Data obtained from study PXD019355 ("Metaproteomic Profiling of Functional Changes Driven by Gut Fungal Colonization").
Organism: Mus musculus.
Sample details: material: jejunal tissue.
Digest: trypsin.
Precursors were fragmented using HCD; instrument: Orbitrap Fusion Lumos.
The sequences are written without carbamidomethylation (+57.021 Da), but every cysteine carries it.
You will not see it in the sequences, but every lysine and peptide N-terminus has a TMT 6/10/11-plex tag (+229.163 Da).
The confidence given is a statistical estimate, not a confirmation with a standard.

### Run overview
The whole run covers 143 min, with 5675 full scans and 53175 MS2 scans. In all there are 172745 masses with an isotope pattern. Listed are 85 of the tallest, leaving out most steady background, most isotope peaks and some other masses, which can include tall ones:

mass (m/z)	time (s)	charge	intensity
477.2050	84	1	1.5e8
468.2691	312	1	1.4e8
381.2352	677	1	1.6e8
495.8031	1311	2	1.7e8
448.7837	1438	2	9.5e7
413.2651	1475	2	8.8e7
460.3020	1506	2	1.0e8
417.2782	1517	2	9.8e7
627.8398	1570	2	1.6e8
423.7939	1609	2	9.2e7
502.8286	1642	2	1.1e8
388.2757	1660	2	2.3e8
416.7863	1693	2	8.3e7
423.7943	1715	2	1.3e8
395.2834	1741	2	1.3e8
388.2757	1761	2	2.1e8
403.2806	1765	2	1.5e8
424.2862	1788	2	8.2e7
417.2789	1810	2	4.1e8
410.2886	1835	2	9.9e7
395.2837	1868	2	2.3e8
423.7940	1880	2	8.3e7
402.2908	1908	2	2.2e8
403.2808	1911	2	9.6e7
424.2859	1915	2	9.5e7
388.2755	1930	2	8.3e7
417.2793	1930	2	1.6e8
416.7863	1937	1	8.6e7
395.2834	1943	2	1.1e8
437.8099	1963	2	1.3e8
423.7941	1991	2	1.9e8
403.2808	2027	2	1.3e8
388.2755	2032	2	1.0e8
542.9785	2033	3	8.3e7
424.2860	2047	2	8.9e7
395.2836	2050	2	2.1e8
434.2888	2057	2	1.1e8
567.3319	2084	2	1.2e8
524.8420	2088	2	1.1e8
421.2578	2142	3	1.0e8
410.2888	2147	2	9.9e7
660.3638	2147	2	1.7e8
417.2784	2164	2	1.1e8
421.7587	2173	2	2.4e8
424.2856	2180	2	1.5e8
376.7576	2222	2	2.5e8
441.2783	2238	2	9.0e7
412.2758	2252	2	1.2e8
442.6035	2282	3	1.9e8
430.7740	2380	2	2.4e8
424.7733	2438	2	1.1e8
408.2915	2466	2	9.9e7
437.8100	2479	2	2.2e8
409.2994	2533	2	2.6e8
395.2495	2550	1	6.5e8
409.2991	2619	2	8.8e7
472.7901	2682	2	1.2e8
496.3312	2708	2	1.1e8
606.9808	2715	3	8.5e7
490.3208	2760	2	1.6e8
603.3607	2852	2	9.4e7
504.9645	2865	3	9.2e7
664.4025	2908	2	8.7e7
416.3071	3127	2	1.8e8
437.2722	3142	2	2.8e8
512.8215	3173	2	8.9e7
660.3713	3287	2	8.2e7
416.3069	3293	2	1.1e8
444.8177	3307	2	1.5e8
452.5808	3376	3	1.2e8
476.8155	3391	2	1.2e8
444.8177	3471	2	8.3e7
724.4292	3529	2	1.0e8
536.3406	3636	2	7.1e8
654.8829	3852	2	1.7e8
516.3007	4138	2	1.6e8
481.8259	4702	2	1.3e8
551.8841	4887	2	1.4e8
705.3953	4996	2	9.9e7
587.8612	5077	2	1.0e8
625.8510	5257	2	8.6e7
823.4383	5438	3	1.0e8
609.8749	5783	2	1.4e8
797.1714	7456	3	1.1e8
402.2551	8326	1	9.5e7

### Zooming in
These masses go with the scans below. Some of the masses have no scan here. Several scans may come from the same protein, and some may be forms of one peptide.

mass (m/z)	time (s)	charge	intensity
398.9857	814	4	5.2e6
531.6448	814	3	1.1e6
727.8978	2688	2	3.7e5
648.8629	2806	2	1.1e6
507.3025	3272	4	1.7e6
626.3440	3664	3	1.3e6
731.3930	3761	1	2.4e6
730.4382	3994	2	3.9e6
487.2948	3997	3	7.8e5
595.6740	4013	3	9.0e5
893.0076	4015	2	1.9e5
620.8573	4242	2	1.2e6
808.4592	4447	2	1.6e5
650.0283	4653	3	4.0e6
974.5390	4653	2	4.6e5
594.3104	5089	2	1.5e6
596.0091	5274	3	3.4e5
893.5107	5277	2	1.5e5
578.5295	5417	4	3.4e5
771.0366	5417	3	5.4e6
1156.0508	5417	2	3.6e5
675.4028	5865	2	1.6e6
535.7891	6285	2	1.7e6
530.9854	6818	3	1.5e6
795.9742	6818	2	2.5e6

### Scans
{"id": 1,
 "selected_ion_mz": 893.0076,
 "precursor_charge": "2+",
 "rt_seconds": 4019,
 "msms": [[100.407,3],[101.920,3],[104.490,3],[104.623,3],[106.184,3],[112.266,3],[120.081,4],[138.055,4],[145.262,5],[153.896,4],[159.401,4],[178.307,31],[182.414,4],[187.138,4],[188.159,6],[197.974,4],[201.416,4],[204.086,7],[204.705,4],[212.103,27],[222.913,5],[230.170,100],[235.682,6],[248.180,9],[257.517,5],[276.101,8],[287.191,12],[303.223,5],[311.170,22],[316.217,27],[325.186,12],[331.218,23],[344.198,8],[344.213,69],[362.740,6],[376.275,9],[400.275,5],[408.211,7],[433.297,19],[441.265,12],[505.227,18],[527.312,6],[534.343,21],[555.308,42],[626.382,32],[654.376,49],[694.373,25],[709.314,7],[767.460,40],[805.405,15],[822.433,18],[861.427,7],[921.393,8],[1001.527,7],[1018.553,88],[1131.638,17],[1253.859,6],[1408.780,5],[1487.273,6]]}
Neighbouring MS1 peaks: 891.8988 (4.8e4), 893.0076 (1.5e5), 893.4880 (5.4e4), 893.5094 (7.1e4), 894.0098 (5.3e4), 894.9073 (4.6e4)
Ion assignments: y1+ = 376.275, y2+ = 433.297, y3+ = 534.343, y4+ = 694.373, y5+ = 822.433, y7+ = 1018.553, y8+ = 1131.638, b1+ = 344.213, b2+ = 441.265, b3+ = 555.308, b4+ = 654.376, b5+ = 767.460, y5-NH3+ = 805.405, y7-NH3+ = 1001.527, a1+ = 316.217, a3+ = 527.312, a4+ = 626.382, internal PN = 212.103, internal PNV = 311.170, internal PVQ = 325.186, intact tag = 230.170
Putative peptide: NPNVLPVQCTGK - 99%
Source protein: Sodium/potassium-transporting ATPase subunit beta-1 (Atp1b1, P14094)

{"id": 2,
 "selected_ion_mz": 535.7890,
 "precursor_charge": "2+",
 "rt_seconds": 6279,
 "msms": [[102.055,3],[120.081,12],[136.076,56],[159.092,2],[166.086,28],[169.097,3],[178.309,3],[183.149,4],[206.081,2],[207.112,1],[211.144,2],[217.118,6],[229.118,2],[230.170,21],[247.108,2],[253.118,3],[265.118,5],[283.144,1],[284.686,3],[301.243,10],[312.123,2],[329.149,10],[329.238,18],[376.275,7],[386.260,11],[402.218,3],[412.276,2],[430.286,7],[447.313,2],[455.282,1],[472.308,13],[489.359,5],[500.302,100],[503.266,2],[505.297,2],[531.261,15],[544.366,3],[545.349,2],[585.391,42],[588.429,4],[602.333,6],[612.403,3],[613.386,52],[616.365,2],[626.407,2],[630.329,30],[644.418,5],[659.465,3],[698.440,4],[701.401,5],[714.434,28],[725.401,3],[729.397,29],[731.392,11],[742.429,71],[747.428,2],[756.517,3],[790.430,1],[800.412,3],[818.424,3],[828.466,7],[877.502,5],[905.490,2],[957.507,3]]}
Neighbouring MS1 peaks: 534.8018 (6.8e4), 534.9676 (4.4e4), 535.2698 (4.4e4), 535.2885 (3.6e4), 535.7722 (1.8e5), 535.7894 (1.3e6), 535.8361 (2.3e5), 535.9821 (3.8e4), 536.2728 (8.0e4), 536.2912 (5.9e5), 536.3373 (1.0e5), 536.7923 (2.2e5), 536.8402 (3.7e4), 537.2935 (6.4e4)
Ion assignments: y1+ = 166.086, y2+ = 329.149, b1+ = 329.238, b2+ = 386.260, b3+ = 500.302, b4+ = 613.386, b5+ = 742.429, b6+ = 905.490, b5-NH3+ = 725.401, a1+ = 301.243, a3+ = 472.308, a4+ = 585.391, a5+ = 714.434, a6+ = 877.502, immonium E = 102.055, immonium F = 120.081, immonium Y = 136.076, intact tag = 230.170
Putative peptide: VGNIEYF - 98%
Source protein: Sodium/potassium-transporting ATPase subunit beta-1 (Atp1b1, P14094)

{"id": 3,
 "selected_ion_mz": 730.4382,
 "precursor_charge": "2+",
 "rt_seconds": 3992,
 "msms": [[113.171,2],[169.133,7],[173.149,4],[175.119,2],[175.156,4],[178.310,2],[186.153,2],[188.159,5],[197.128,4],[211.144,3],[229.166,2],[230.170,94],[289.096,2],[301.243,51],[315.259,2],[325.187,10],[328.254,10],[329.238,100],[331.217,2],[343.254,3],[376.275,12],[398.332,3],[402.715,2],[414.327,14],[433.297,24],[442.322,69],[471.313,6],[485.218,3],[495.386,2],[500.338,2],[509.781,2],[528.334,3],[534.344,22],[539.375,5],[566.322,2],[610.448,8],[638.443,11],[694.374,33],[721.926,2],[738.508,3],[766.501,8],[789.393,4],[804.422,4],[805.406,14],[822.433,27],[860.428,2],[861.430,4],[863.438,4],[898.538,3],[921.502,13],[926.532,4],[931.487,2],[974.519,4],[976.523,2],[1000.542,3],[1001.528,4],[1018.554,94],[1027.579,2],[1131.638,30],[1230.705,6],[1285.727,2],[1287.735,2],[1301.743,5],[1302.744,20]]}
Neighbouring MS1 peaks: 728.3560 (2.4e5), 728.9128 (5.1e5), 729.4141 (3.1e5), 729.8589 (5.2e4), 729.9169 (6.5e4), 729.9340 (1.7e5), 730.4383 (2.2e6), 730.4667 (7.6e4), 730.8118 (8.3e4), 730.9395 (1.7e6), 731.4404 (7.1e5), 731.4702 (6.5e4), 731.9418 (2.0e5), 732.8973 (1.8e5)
Relative to scan 1, this peptide measures about 325.14 Da lighter. The peaks in common include scan 1's y1+, y2+, y3+, y4+, y5+, y7+ and y8+. Moved by the same mass: that scan's b4+ to 329.238 (b1+ here), b5+ to 442.322 (b2+ here).
Ion assignments: y1+ = 376.275, y2+ = 433.297, y3+ = 534.344, y4+ = 694.374, y5+ = 822.433, y6+ = 921.502, y7+ = 1018.554, y7++ = 509.781, y8+ = 1131.638, y8++ = 566.322, b1+ = 329.238, b2+ = 442.322, b3+ = 539.375, b4+ = 638.443, b5+ = 766.501, b6+ = 926.532, b7+ = 1027.579, y5-H2O+ = 804.422, y5-NH3+ = 805.406, y5-H2O++ = 402.715, y7-H2O+ = 1000.542, y7-NH3+ = 1001.528, a1+ = 301.243, a2+ = 414.327, a4+ = 610.448, a5+ = 738.508, a6+ = 898.538, prec-NH3++ = 721.926, internal PV-CO = 169.133, internal PV = 197.128, internal LP = 211.144, internal QC = 289.096, internal PVQ = 325.187, internal PVQC = 485.218, intact tag = 230.170
Putative peptide: VLPVQCTGK - 99%
Source protein: Sodium/potassium-transporting ATPase subunit beta-1 (Atp1b1, P14094)

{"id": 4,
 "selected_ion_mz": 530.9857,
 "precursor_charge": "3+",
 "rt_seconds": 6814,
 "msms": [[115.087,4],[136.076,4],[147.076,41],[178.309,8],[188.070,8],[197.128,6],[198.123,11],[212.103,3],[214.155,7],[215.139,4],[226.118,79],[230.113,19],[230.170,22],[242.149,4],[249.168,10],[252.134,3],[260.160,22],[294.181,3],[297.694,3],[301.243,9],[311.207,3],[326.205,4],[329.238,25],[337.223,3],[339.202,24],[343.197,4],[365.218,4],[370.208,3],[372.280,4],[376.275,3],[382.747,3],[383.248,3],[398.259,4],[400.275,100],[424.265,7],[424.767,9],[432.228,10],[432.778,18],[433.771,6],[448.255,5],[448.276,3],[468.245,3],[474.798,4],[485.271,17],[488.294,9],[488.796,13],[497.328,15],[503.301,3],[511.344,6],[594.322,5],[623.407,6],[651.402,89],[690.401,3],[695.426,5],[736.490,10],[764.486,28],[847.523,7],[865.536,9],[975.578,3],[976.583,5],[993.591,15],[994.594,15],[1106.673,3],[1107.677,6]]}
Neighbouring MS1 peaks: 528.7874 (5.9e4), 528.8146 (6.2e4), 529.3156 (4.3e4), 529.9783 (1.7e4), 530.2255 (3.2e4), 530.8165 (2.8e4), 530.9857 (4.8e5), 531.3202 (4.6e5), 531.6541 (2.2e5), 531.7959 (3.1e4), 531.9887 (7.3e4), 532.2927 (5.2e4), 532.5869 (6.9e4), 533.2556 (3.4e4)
Ion assignments: y1+ = 147.076, y2+ = 260.160, y4+ = 485.271, b1+ = 329.238, b2+ = 400.275, b3+ = 497.328, b5+ = 651.402, b6+ = 764.486, b7+ = 865.536, b8+ = 993.591, b9+ = 1106.673, y2-H2O+ = 242.149, y3-H2O+ = 370.208, y4-NH3+ = 468.245, b7-H2O+ = 847.523, b8-H2O+ = 975.578, a1+ = 301.243, a2+ = 372.280, a5+ = 623.407, a6+ = 736.490, internal LT-H2O = 197.128, internal PQ-CO = 198.123, internal TQ-H2O = 212.103, internal LT = 215.139, internal PQ = 226.118, internal TQ = 230.113, internal PPG = 252.134, internal QIP = 339.202, internal LTQ = 343.197, internal PPGL = 365.218, internal PPGLTQ = 594.322, intact tag = 230.170, b8+ M+1 = 994.594
Putative peptide: VAPPGLTQIPQIQ - 99%
Source protein: Sodium/potassium-transporting ATPase subunit beta-1 (Atp1b1, P14094)

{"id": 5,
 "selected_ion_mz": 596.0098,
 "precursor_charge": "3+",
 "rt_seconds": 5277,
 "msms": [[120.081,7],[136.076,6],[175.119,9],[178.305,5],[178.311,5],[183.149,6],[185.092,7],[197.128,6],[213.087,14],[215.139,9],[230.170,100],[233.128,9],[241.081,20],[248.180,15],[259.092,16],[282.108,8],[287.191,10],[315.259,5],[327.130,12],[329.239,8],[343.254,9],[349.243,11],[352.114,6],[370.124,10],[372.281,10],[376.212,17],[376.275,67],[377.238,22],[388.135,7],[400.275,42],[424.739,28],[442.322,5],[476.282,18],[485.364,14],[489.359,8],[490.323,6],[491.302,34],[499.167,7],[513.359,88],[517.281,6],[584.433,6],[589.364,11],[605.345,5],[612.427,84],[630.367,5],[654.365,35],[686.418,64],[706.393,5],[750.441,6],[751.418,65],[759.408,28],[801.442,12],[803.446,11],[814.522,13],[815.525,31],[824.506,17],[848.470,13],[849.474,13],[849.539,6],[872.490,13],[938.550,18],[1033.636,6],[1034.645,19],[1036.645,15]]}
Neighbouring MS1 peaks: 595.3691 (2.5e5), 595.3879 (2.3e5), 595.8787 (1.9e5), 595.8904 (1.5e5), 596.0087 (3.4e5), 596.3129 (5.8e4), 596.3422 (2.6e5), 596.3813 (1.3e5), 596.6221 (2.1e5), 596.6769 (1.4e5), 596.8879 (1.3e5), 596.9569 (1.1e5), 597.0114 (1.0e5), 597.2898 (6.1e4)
Ion assignments: y1+ = 376.275, y2+ = 491.302, y3+ = 654.365, y4+ = 751.418, y4++ = 376.212, y5+ = 848.470, y5++ = 424.739, b1+ = 287.191, b2+ = 400.275, b3+ = 513.359, b4+ = 612.427, b6+ = 824.506, b7+ = 938.550, a2+ = 372.281, a3+ = 485.364, a4+ = 584.433, internal PD-CO = 185.092, internal VP = 197.128, internal PD = 213.087, internal PDN = 327.130, immonium Y = 136.076, intact tag = 230.170, y5+ M+1 = 849.474
Putative peptide: GLIVPDNPPYDK - 99%
Source protein: Ubiquitin-conjugating enzyme E2 L3 (Ube2l3, P68037)

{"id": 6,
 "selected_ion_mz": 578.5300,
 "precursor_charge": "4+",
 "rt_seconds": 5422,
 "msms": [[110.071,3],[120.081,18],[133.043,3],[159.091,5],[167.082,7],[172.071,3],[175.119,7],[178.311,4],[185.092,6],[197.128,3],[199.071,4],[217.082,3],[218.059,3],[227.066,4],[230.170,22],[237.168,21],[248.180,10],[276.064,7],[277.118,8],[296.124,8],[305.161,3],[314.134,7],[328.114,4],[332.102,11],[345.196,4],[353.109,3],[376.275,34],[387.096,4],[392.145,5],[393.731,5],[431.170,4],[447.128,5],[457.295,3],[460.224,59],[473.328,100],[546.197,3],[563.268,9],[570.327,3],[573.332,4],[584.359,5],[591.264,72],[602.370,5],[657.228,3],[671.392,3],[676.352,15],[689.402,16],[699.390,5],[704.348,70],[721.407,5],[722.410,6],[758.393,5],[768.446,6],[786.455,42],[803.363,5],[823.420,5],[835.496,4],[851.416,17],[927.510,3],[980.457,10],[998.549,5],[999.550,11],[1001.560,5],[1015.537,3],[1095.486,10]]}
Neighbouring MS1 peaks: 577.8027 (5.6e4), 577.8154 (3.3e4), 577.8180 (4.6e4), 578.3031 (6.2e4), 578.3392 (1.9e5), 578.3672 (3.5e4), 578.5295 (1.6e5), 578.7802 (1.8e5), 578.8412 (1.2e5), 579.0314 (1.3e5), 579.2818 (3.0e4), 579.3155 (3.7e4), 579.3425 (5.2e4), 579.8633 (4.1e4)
Ion assignments: y1+ = 376.275, y2+ = 473.328, y2++ = 237.168, y3+ = 602.370, y4+ = 689.402, y5+ = 786.455, y5++ = 393.731, b1+ = 345.196, b2+ = 460.224, b3+ = 591.264, b4+ = 704.348, b5+ = 851.416, b6+ = 980.457, b7+ = 1095.486, y3-H2O+ = 584.359, y4-H2O+ = 671.392, y5-H2O+ = 768.446, a3+ = 563.268, a4+ = 676.352, a5+ = 823.420, internal PS-H2O = 167.082, internal GN = 172.071, internal PS = 185.092, internal VP = 197.128, internal SE-H2O = 199.071, internal SE = 217.082, internal CG = 218.059, internal DC = 276.064, internal FE = 277.118, internal PSE-H2O = 296.124, internal PSE = 314.134, internal CGN = 332.102, internal FED = 392.145, internal CGNV = 431.170, internal DCGN = 447.128, immonium F = 120.081, immonium C(cam) = 133.043, intact tag = 230.170
Putative peptide: DDMIFEDCGNVPSEPK - 99%
Source protein: Sodium/potassium-transporting ATPase subunit beta-1 (Atp1b1, P14094)

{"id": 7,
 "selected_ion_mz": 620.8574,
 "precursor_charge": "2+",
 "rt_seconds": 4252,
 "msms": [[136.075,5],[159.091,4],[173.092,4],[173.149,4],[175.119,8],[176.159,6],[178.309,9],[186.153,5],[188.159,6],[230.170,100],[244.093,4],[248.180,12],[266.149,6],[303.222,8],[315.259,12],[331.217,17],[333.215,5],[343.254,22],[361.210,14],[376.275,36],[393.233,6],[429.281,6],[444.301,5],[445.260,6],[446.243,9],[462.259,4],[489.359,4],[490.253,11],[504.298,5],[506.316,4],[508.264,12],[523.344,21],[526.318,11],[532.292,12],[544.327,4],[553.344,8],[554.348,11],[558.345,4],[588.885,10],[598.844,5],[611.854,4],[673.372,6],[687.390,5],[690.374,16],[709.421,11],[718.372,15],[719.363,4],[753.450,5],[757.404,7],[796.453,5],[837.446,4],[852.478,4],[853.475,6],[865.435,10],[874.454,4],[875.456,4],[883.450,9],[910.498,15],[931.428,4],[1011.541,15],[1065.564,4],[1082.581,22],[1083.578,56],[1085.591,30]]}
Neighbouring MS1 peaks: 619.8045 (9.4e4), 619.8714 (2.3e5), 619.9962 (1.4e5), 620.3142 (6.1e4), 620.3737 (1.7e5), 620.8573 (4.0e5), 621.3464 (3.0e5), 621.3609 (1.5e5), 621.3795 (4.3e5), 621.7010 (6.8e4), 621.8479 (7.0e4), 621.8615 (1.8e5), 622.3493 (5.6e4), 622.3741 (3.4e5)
Ion assignments: y1+ = 376.275, y2+ = 523.344, y3+ = 709.421, y4+ = 796.453, y5+ = 853.475, y6+ = 910.498, b1+ = 331.217, b3+ = 445.260, b4+ = 532.292, b5+ = 718.372, b6+ = 865.435, y2-NH3+ = 506.316, a1+ = 303.222, a4+ = 504.298, a5+ = 690.374, a6+ = 837.446, prec-H2O++ = 611.854, immonium W = 159.091, intact tag = 230.170
Putative peptide: TGGSWFK - 99%
Source protein: Sodium/potassium-transporting ATPase subunit beta-1 (Atp1b1, P14094)

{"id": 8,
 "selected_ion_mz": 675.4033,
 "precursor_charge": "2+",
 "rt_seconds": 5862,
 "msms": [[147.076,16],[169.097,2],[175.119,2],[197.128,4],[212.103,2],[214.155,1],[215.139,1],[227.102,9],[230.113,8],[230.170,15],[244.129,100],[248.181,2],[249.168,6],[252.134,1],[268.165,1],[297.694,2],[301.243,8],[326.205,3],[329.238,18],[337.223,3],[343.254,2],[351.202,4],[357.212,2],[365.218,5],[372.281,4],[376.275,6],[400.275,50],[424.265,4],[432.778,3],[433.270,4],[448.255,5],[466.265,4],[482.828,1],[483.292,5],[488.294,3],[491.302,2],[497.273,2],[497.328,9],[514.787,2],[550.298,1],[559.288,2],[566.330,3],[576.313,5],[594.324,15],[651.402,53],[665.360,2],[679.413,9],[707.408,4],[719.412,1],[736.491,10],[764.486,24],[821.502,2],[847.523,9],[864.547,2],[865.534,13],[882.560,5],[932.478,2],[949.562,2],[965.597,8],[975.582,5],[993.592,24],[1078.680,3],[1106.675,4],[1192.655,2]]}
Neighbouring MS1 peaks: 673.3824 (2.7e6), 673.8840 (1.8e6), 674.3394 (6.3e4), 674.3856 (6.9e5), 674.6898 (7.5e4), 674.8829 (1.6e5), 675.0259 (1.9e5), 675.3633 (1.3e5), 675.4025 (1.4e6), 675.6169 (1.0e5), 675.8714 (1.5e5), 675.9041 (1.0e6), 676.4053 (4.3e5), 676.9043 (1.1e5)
Against scan 4, the neutral mass is about 241.14 Da lighter. Shared peaks include scan 4's b2+, b3+, b5+, b6+, b7+, b8+, b9+ and y1+. Shifted by that mass: scan 4's y4+ to 244.129 (y2+ here).
Ion assignments: y1+ = 147.076, y2+ = 244.129, y3+ = 357.212, b1+ = 329.238, b2+ = 400.275, b3+ = 497.328, b5+ = 651.402, b6+ = 764.486, b7+ = 865.534, b8+ = 993.592, b9+ = 1106.675, y2-NH3+ = 227.102, b7-H2O+ = 847.523, b8-H2O+ = 975.582, a1+ = 301.243, a2+ = 372.281, a6+ = 736.491, a8+ = 965.597, a9+ = 1078.680, internal AP = 169.097, internal LT-H2O = 197.128, internal TQ-H2O = 212.103, internal LT = 215.139, internal TQ = 230.113, internal PPG = 252.134, internal PGL = 268.165, internal PPGL = 365.218, internal PPGLT = 466.265, internal PGLTQ = 497.273, internal PPGLTQ = 594.324, intact tag = 230.170
Putative peptide: VAPPGLTQIPQ - 99%
Source protein: Sodium/potassium-transporting ATPase subunit beta-1 (Atp1b1, P14094)

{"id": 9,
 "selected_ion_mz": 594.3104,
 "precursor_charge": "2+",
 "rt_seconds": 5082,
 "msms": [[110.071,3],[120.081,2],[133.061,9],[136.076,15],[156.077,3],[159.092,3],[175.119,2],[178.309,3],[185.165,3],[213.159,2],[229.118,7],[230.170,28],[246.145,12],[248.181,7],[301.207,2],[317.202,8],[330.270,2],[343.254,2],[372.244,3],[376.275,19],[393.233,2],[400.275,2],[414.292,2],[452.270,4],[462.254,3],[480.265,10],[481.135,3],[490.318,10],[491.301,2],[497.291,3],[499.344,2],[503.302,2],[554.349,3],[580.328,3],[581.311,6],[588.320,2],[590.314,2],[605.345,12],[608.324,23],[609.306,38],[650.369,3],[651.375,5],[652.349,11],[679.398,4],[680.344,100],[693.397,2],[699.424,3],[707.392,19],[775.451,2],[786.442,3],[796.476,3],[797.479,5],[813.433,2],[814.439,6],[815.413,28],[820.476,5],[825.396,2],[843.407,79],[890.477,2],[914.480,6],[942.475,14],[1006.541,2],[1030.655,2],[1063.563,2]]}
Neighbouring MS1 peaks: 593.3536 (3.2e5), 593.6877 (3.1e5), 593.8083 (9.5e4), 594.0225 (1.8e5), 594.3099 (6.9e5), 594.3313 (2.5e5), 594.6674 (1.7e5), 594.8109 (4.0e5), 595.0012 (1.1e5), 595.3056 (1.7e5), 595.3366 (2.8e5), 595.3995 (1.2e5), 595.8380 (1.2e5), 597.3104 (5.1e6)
Ion assignments: y1+ = 133.061, y2+ = 246.145, b1+ = 317.202, b2+ = 480.265, b3+ = 609.306, b4+ = 680.344, b5+ = 843.407, b6+ = 942.475, y2-NH3+ = 229.118, b2-H2O+ = 462.254, b5-H2O+ = 825.396, a2+ = 452.270, a3+ = 581.311, a4+ = 652.349, a5+ = 815.413, a6+ = 914.480, internal VL-CO = 185.165, internal VL = 213.159, immonium Y = 136.076, intact tag = 230.170
Putative peptide: SYEAYVLN - 99%
Source protein: Sodium/potassium-transporting ATPase subunit beta-1 (Atp1b1, P14094)

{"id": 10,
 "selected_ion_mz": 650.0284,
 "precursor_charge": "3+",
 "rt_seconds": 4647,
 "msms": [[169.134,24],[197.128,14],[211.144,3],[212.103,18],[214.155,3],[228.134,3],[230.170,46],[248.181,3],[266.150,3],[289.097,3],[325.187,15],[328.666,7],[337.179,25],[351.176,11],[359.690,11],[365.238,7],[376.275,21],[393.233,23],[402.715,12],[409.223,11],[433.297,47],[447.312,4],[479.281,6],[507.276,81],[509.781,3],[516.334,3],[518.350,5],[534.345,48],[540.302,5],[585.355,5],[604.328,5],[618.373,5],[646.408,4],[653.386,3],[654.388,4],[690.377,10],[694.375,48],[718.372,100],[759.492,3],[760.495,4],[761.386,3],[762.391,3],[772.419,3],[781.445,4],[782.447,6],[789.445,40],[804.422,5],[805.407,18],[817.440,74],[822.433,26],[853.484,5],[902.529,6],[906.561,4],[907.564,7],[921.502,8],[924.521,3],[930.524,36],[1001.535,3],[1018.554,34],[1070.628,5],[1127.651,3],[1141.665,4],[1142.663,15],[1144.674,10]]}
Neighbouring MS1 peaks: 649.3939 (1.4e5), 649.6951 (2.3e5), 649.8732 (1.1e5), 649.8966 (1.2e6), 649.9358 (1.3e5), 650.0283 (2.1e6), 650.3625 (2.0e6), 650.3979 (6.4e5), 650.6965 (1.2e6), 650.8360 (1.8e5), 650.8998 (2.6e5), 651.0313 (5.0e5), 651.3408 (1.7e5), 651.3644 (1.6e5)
Against scan 1, the neutral mass is about 163.06 Da heavier. The peaks in common include scan 1's y1+, y2+, y3+, y4+, y5+ and y7+. Moved by the same mass: scan 1's b1+ to 507.276 (b2+ here), b2+ to 604.328 (b3+ here), b3+ to 718.372 (b4+ here), b4+ to 817.440 (b5+ here), b5+ to 930.524 (b6+ here).
Ion assignments: y1+ = 376.275, y2+ = 433.297, y3+ = 534.345, y4+ = 694.375, y5+ = 822.433, y6+ = 921.502, y7+ = 1018.554, y7++ = 509.781, b1+ = 393.233, b2+ = 507.276, b3+ = 604.328, b4+ = 718.372, b5+ = 817.440, b6+ = 930.524, y3-H2O+ = 516.334, y5-H2O+ = 804.422, y5-NH3+ = 805.407, y5-H2O++ = 402.715, y7-NH3+ = 1001.535, a1+ = 365.238, a2+ = 479.281, a4+ = 690.377, a5+ = 789.445, a6+ = 902.529, internal PV-CO = 169.134, internal PV = 197.128, internal LP = 211.144, internal NP = 212.103, internal VQ = 228.134, internal QC = 289.097, internal PVQ = 325.187, intact tag = 230.170
Putative peptide: YNPNVLPVQCTGK - 99%
Source protein: Sodium/potassium-transporting ATPase subunit beta-1 (Atp1b1, P14094)

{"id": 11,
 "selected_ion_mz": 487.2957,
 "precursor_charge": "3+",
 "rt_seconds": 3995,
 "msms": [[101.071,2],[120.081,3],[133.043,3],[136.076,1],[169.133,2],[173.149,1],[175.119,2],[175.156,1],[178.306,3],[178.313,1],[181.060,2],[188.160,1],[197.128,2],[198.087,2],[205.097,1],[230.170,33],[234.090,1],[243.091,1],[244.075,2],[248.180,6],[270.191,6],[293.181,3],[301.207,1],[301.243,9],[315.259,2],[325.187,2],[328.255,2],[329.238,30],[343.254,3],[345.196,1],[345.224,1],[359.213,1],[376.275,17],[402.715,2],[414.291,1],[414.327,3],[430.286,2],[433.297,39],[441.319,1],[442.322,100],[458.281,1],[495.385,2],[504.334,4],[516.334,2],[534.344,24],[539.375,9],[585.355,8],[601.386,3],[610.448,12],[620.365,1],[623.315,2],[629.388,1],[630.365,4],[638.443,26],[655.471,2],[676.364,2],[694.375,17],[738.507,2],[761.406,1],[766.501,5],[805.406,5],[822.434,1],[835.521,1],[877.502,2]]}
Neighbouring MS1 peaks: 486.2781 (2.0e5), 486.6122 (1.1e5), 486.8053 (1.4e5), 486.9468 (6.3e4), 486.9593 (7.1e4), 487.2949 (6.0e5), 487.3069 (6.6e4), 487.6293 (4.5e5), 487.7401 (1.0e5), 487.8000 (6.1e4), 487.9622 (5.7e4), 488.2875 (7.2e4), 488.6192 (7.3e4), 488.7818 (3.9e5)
The same neutral mass as scan 3, in a different charge state and at about the same time. Shared peaks include scan 3's b3+, b4+, b5+, y1+, y2+, y3+, y4+ and y5+.
Ion assignments: y1+ = 376.275, y2+ = 433.297, y3+ = 534.344, y4+ = 694.375, y5+ = 822.434, b1+ = 329.238, b2+ = 442.322, b3+ = 539.375, b4+ = 638.443, b5+ = 766.501, y3-H2O+ = 516.334, y4-H2O+ = 676.364, y5-NH3+ = 805.406, y5-H2O++ = 402.715, a1+ = 301.243, a2+ = 414.327, a4+ = 610.448, a5+ = 738.507, internal PV-CO = 169.133, internal PV = 197.128, internal PVQ = 325.187, immonium Q = 101.071, immonium C(cam) = 133.043, intact tag = 230.170
Putative peptide: VLPVQCTGK - 99%
Source protein: Sodium/potassium-transporting ATPase subunit beta-1 (Atp1b1, P14094)

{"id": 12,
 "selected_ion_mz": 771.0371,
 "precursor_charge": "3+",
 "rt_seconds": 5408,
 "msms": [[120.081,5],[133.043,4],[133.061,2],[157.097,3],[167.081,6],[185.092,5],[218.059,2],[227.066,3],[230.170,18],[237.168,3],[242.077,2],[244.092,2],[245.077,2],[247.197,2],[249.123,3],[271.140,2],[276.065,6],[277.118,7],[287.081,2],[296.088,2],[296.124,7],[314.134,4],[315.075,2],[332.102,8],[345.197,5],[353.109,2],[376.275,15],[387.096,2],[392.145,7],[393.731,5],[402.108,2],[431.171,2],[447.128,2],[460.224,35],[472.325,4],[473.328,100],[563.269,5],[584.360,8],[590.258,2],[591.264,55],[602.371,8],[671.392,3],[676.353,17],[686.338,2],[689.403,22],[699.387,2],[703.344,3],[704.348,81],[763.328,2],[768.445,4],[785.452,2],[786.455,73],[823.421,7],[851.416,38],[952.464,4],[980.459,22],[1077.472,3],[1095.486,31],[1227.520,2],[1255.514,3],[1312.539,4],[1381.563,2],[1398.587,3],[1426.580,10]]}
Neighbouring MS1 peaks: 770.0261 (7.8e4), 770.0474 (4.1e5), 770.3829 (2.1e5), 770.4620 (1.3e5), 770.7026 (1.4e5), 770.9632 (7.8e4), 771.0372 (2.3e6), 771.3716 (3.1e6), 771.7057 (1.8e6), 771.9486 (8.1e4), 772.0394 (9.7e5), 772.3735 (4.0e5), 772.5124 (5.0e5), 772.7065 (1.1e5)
Same neutral mass as scan 6, in a different charge state and at about the same time. Shared peaks include that scan's b7+, y1+, y2+, y2++, y3+, y4+, y5+ and y5++.
Ion assignments: y1+ = 376.275, y2+ = 473.328, y2++ = 237.168, y3+ = 602.371, y4+ = 689.403, y5+ = 786.455, y5++ = 393.731, b1+ = 345.197, b2+ = 460.224, b3+ = 591.264, b4+ = 704.348, b5+ = 851.416, b6+ = 980.459, b7+ = 1095.486, b8+ = 1255.514, b9+ = 1312.539, b10+ = 1426.580, y3-H2O+ = 584.360, y4-H2O+ = 671.392, y5-H2O+ = 768.445, b4-H2O+ = 686.338, b7-H2O+ = 1077.472, a3+ = 563.269, a4+ = 676.353, a5+ = 823.421, a6+ = 952.464, a8+ = 1227.520, a10+ = 1398.587, internal PS-CO = 157.097, internal PS-H2O = 167.081, internal PS = 185.092, internal CG = 218.059, internal ED-H2O = 227.066, internal ED = 245.077, internal FE-CO = 249.123, internal GNV = 271.140, internal DC = 276.065, internal FE = 277.118, internal PSE-H2O = 296.124, internal PSE = 314.134, internal CGN = 332.102, internal FED = 392.145, internal CGNV = 431.171, internal DCGN = 447.128, immonium F = 120.081, immonium C(cam) = 133.043, intact tag = 230.170
Putative peptide: DDMIFEDCGNVPSEPK - 99%
Source protein: Sodium/potassium-transporting ATPase subunit beta-1 (Atp1b1, P14094)

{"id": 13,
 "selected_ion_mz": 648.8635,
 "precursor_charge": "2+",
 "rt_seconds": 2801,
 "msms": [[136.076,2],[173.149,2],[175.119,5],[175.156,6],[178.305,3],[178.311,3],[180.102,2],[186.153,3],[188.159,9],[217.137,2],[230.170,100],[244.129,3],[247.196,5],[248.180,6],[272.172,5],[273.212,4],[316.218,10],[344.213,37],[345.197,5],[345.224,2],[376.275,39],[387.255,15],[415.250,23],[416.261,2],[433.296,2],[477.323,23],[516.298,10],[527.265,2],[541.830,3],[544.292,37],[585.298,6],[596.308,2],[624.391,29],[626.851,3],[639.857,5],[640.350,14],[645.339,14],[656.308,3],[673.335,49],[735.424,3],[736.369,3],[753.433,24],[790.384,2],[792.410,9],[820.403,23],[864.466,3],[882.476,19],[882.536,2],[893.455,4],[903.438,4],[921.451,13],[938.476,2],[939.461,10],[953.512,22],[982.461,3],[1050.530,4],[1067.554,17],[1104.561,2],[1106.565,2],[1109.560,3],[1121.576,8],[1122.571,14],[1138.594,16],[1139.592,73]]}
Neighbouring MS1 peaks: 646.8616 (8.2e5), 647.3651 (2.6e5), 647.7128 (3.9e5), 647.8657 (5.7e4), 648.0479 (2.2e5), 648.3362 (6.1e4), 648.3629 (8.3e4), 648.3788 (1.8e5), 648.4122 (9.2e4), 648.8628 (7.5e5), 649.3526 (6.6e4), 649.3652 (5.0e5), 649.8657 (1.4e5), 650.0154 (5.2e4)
Ion assignments: y1+ = 376.275, y2+ = 477.323, y3+ = 624.391, y4+ = 753.433, y5+ = 882.476, y6+ = 953.512, b1+ = 344.213, b2+ = 415.250, b3+ = 544.292, b4+ = 673.335, b5+ = 820.403, b6+ = 921.451, y4-H2O+ = 735.424, y5-H2O+ = 864.466, b3-NH3+ = 527.265, b4-NH3+ = 656.308, b6-H2O+ = 903.438, a1+ = 316.218, a2+ = 387.255, a3+ = 516.298, a4+ = 645.339, a5+ = 792.410, a6+ = 893.455, prec-H2O++ = 639.857, prec-NH3++ = 640.350, intact tag = 230.170
Putative peptide: NAEEFTK - 99%
Source protein: Ubiquitin-conjugating enzyme E2 L3 (Ube2l3, P68037)

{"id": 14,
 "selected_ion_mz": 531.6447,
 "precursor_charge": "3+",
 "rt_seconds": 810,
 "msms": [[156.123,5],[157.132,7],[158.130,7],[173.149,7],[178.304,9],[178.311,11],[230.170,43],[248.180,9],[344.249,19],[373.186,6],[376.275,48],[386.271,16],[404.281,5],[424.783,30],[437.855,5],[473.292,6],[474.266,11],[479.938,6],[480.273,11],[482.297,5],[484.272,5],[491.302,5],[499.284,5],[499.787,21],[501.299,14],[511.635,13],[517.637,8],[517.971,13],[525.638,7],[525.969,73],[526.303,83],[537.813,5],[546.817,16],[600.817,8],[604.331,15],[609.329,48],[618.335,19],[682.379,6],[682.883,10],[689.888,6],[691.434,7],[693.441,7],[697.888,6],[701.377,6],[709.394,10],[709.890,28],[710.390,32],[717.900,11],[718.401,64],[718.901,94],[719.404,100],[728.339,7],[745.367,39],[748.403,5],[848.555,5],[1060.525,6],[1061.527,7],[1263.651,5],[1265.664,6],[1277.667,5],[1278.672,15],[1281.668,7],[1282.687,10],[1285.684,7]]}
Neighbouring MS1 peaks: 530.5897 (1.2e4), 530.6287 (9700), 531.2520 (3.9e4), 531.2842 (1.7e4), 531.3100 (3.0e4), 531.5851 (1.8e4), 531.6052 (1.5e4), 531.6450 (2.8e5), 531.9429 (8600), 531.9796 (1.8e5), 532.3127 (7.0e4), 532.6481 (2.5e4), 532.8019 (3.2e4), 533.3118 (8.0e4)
Ion assignments: y1+ = 376.275, y2+ = 491.302, y3+ = 848.555, y3++ = 424.783, y4++ = 482.297, y5++ = 546.817, y6++ = 604.331, b1+ = 386.271, b2+ = 501.299, b4+ = 745.367, b4++ = 373.186, b6++ = 609.329, y2-H2O+ = 473.292, y5-H2O++ = 537.813, b2-NH3+ = 484.272, b4-NH3+ = 728.339, b6-NH3++ = 600.817, prec-H2O+++ = 525.638, prec-NH3+++ = 525.969, intact tag = 230.170, prec-NH3+++ M+1 = 526.303
Putative peptide: RDEDKDK - 99%
Source protein: Sodium/potassium-transporting ATPase subunit beta-1 (Atp1b1, P14094)

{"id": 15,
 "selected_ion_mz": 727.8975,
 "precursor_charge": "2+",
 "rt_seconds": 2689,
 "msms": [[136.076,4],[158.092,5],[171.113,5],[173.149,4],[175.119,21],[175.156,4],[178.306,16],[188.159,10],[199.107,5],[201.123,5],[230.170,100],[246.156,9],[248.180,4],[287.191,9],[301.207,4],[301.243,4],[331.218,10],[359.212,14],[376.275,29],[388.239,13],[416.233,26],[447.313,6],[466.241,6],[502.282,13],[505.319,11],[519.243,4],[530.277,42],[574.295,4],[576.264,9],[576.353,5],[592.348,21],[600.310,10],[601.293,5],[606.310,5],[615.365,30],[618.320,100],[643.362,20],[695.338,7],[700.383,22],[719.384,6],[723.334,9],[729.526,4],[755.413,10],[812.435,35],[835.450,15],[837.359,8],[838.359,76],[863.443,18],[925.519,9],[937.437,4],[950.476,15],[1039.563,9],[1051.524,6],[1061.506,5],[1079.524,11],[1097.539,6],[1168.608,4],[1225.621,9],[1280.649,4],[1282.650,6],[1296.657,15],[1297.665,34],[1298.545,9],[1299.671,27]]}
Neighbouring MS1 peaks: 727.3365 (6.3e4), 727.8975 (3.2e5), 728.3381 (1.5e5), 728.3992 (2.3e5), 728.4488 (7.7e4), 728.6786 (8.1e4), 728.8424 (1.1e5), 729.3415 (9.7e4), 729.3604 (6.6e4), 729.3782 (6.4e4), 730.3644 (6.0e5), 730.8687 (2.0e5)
Ion assignments: y1+ = 376.275, y2+ = 505.319, y3+ = 592.348, y4+ = 755.413, y5+ = 812.435, y6+ = 925.519, y7+ = 1039.563, y8+ = 1168.608, b1+ = 287.191, b2+ = 416.233, b3+ = 530.277, b4+ = 643.362, b5+ = 700.383, b6+ = 863.443, b7+ = 950.476, b8+ = 1079.524, b8-H2O+ = 1061.506, a2+ = 388.239, a3+ = 502.282, a4+ = 615.365, a6+ = 835.450, a8+ = 1051.524, prec-NH3++ = 719.384, immonium Y = 136.076, intact tag = 230.170
Putative peptide: GENIGYSEK - 99%
Source protein: Sodium/potassium-transporting ATPase subunit beta-1 (Atp1b1, P14094)

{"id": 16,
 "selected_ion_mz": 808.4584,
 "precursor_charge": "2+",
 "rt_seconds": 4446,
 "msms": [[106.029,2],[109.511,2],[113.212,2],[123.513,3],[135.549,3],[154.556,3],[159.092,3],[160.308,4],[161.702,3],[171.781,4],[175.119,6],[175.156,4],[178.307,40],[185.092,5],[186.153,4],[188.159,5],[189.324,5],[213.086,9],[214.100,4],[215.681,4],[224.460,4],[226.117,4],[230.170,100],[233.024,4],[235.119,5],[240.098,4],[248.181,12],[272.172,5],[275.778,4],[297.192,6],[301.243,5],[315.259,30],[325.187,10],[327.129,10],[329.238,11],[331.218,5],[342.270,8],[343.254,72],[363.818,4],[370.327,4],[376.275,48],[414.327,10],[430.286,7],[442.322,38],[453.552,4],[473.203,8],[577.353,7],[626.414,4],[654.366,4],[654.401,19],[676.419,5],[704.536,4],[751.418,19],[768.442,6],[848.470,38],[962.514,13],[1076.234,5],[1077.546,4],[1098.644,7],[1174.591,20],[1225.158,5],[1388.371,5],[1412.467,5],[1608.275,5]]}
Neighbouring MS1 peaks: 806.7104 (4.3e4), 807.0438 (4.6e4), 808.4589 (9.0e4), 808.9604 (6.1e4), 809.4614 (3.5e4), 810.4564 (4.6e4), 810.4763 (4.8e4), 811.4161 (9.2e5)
Compared with scan 5, the neutral mass is about 170.11 Da lighter. Shared peaks include that scan's y1+, y3+, y4+ and y5+. Shifted by that mass: that scan's b3+ to 343.254 (b1+ here), b4+ to 442.322 (b2+ here), b6+ to 654.401 (b4+ here), b7+ to 768.442 (b5+ here).
Ion assignments: y1+ = 376.275, y3+ = 654.366, y4+ = 751.418, y5+ = 848.470, y6+ = 962.514, y7+ = 1077.546, y8+ = 1174.591, b1+ = 343.254, b2+ = 442.322, b4+ = 654.401, b5+ = 768.442, a1+ = 315.259, a2+ = 414.327, internal PD-CO = 185.092, internal PD = 213.086, internal PDN = 327.129, internal PPYD = 473.203, intact tag = 230.170
Putative peptide: IVPDNPPYDK - 99%
Source protein: Ubiquitin-conjugating enzyme E2 L3 (Ube2l3, P68037)

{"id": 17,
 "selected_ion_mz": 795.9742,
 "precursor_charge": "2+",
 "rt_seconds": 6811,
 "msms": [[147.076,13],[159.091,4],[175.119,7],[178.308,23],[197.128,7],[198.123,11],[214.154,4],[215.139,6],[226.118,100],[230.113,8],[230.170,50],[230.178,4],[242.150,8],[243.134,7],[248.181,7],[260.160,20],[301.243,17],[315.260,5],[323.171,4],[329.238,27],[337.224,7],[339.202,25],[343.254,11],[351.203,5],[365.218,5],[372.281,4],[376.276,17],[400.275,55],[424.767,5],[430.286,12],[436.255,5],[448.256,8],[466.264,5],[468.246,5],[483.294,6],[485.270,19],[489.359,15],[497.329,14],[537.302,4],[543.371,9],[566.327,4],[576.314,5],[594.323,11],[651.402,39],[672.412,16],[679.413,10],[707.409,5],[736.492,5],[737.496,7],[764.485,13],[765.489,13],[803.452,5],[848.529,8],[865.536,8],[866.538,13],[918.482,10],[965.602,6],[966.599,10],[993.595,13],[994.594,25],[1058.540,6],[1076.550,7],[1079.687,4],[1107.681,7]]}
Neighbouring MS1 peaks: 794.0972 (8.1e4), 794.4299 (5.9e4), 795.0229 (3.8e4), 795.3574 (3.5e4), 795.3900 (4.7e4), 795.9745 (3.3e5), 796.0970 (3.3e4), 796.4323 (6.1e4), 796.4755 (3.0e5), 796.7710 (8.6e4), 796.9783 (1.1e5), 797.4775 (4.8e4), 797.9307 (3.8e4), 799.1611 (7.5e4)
Same neutral mass as scan 4, at another charge and at about the same time. Recurring here: scan 4's b3+, b5+, b6+, b7+, b8+, y1+, y2+ and y4+.
Ion assignments: y1+ = 147.076, y2+ = 260.160, y4+ = 485.270, b1+ = 329.238, b2+ = 400.275, b3+ = 497.329, b5+ = 651.402, b6+ = 764.485, b7+ = 865.536, b8+ = 993.595, y2-H2O+ = 242.150, y2-NH3+ = 243.134, y4-NH3+ = 468.246, a1+ = 301.243, a2+ = 372.281, a6+ = 736.492, a8+ = 965.602, internal APPG = 323.171, internal QIP = 339.202, internal PPGL = 365.218, internal PPGLT = 466.264, internal PPGLTQ = 594.323, intact tag = 230.170
Putative peptide: VAPPGLTQIPQIQ - 99%
Source protein: Sodium/potassium-transporting ATPase subunit beta-1 (Atp1b1, P14094)

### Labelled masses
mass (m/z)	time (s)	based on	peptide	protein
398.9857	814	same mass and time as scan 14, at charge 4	RDEDKDK	Atp1b1
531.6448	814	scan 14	RDEDKDK	Atp1b1
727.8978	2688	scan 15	GENIGYSEK	Atp1b1
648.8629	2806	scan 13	NAEEFTK	Ube2l3
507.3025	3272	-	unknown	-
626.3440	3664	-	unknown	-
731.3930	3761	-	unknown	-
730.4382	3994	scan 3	VLPVQCTGK	Atp1b1
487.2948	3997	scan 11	VLPVQCTGK	Atp1b1
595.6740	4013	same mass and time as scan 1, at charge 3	NPNVLPVQCTGK	Atp1b1
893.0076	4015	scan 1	NPNVLPVQCTGK	Atp1b1
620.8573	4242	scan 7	TGGSWFK	Atp1b1
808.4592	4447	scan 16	IVPDNPPYDK	Ube2l3
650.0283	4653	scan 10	YNPNVLPVQCTGK	Atp1b1
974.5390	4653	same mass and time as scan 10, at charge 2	YNPNVLPVQCTGK	Atp1b1
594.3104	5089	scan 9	SYEAYVLN	Atp1b1
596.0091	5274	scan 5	GLIVPDNPPYDK	Ube2l3
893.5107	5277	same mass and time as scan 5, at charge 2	GLIVPDNPPYDK	Ube2l3
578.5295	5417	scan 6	DDMIFEDCGNVPSEPK	Atp1b1
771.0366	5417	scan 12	DDMIFEDCGNVPSEPK	Atp1b1
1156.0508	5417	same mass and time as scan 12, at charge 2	DDMIFEDCGNVPSEPK	Atp1b1
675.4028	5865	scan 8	VAPPGLTQIPQ	Atp1b1
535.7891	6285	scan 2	VGNIEYF	Atp1b1
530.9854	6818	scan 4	VAPPGLTQIPQIQ	Atp1b1
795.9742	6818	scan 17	VAPPGLTQIPQIQ	Atp1b1

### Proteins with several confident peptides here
- Scans 1, 2, 3, 4, 6, 7, 8, 9, 10, 11, 12, 14, 15 and 17: 11 peptides of Sodium/potassium-transporting ATPase subunit beta-1 (Atp1b1, P14094). These scans cover residues 28-34, 72-84, 97-104, 119-134, 205-231 and 281-289 of its 304 residues.
- Scans 5, 13 and 16: 3 peptides of Ubiquitin-conjugating enzyme E2 L3 (Ube2l3, P68037). These scans cover residues 37-48 and 139-145 of its 154 residues.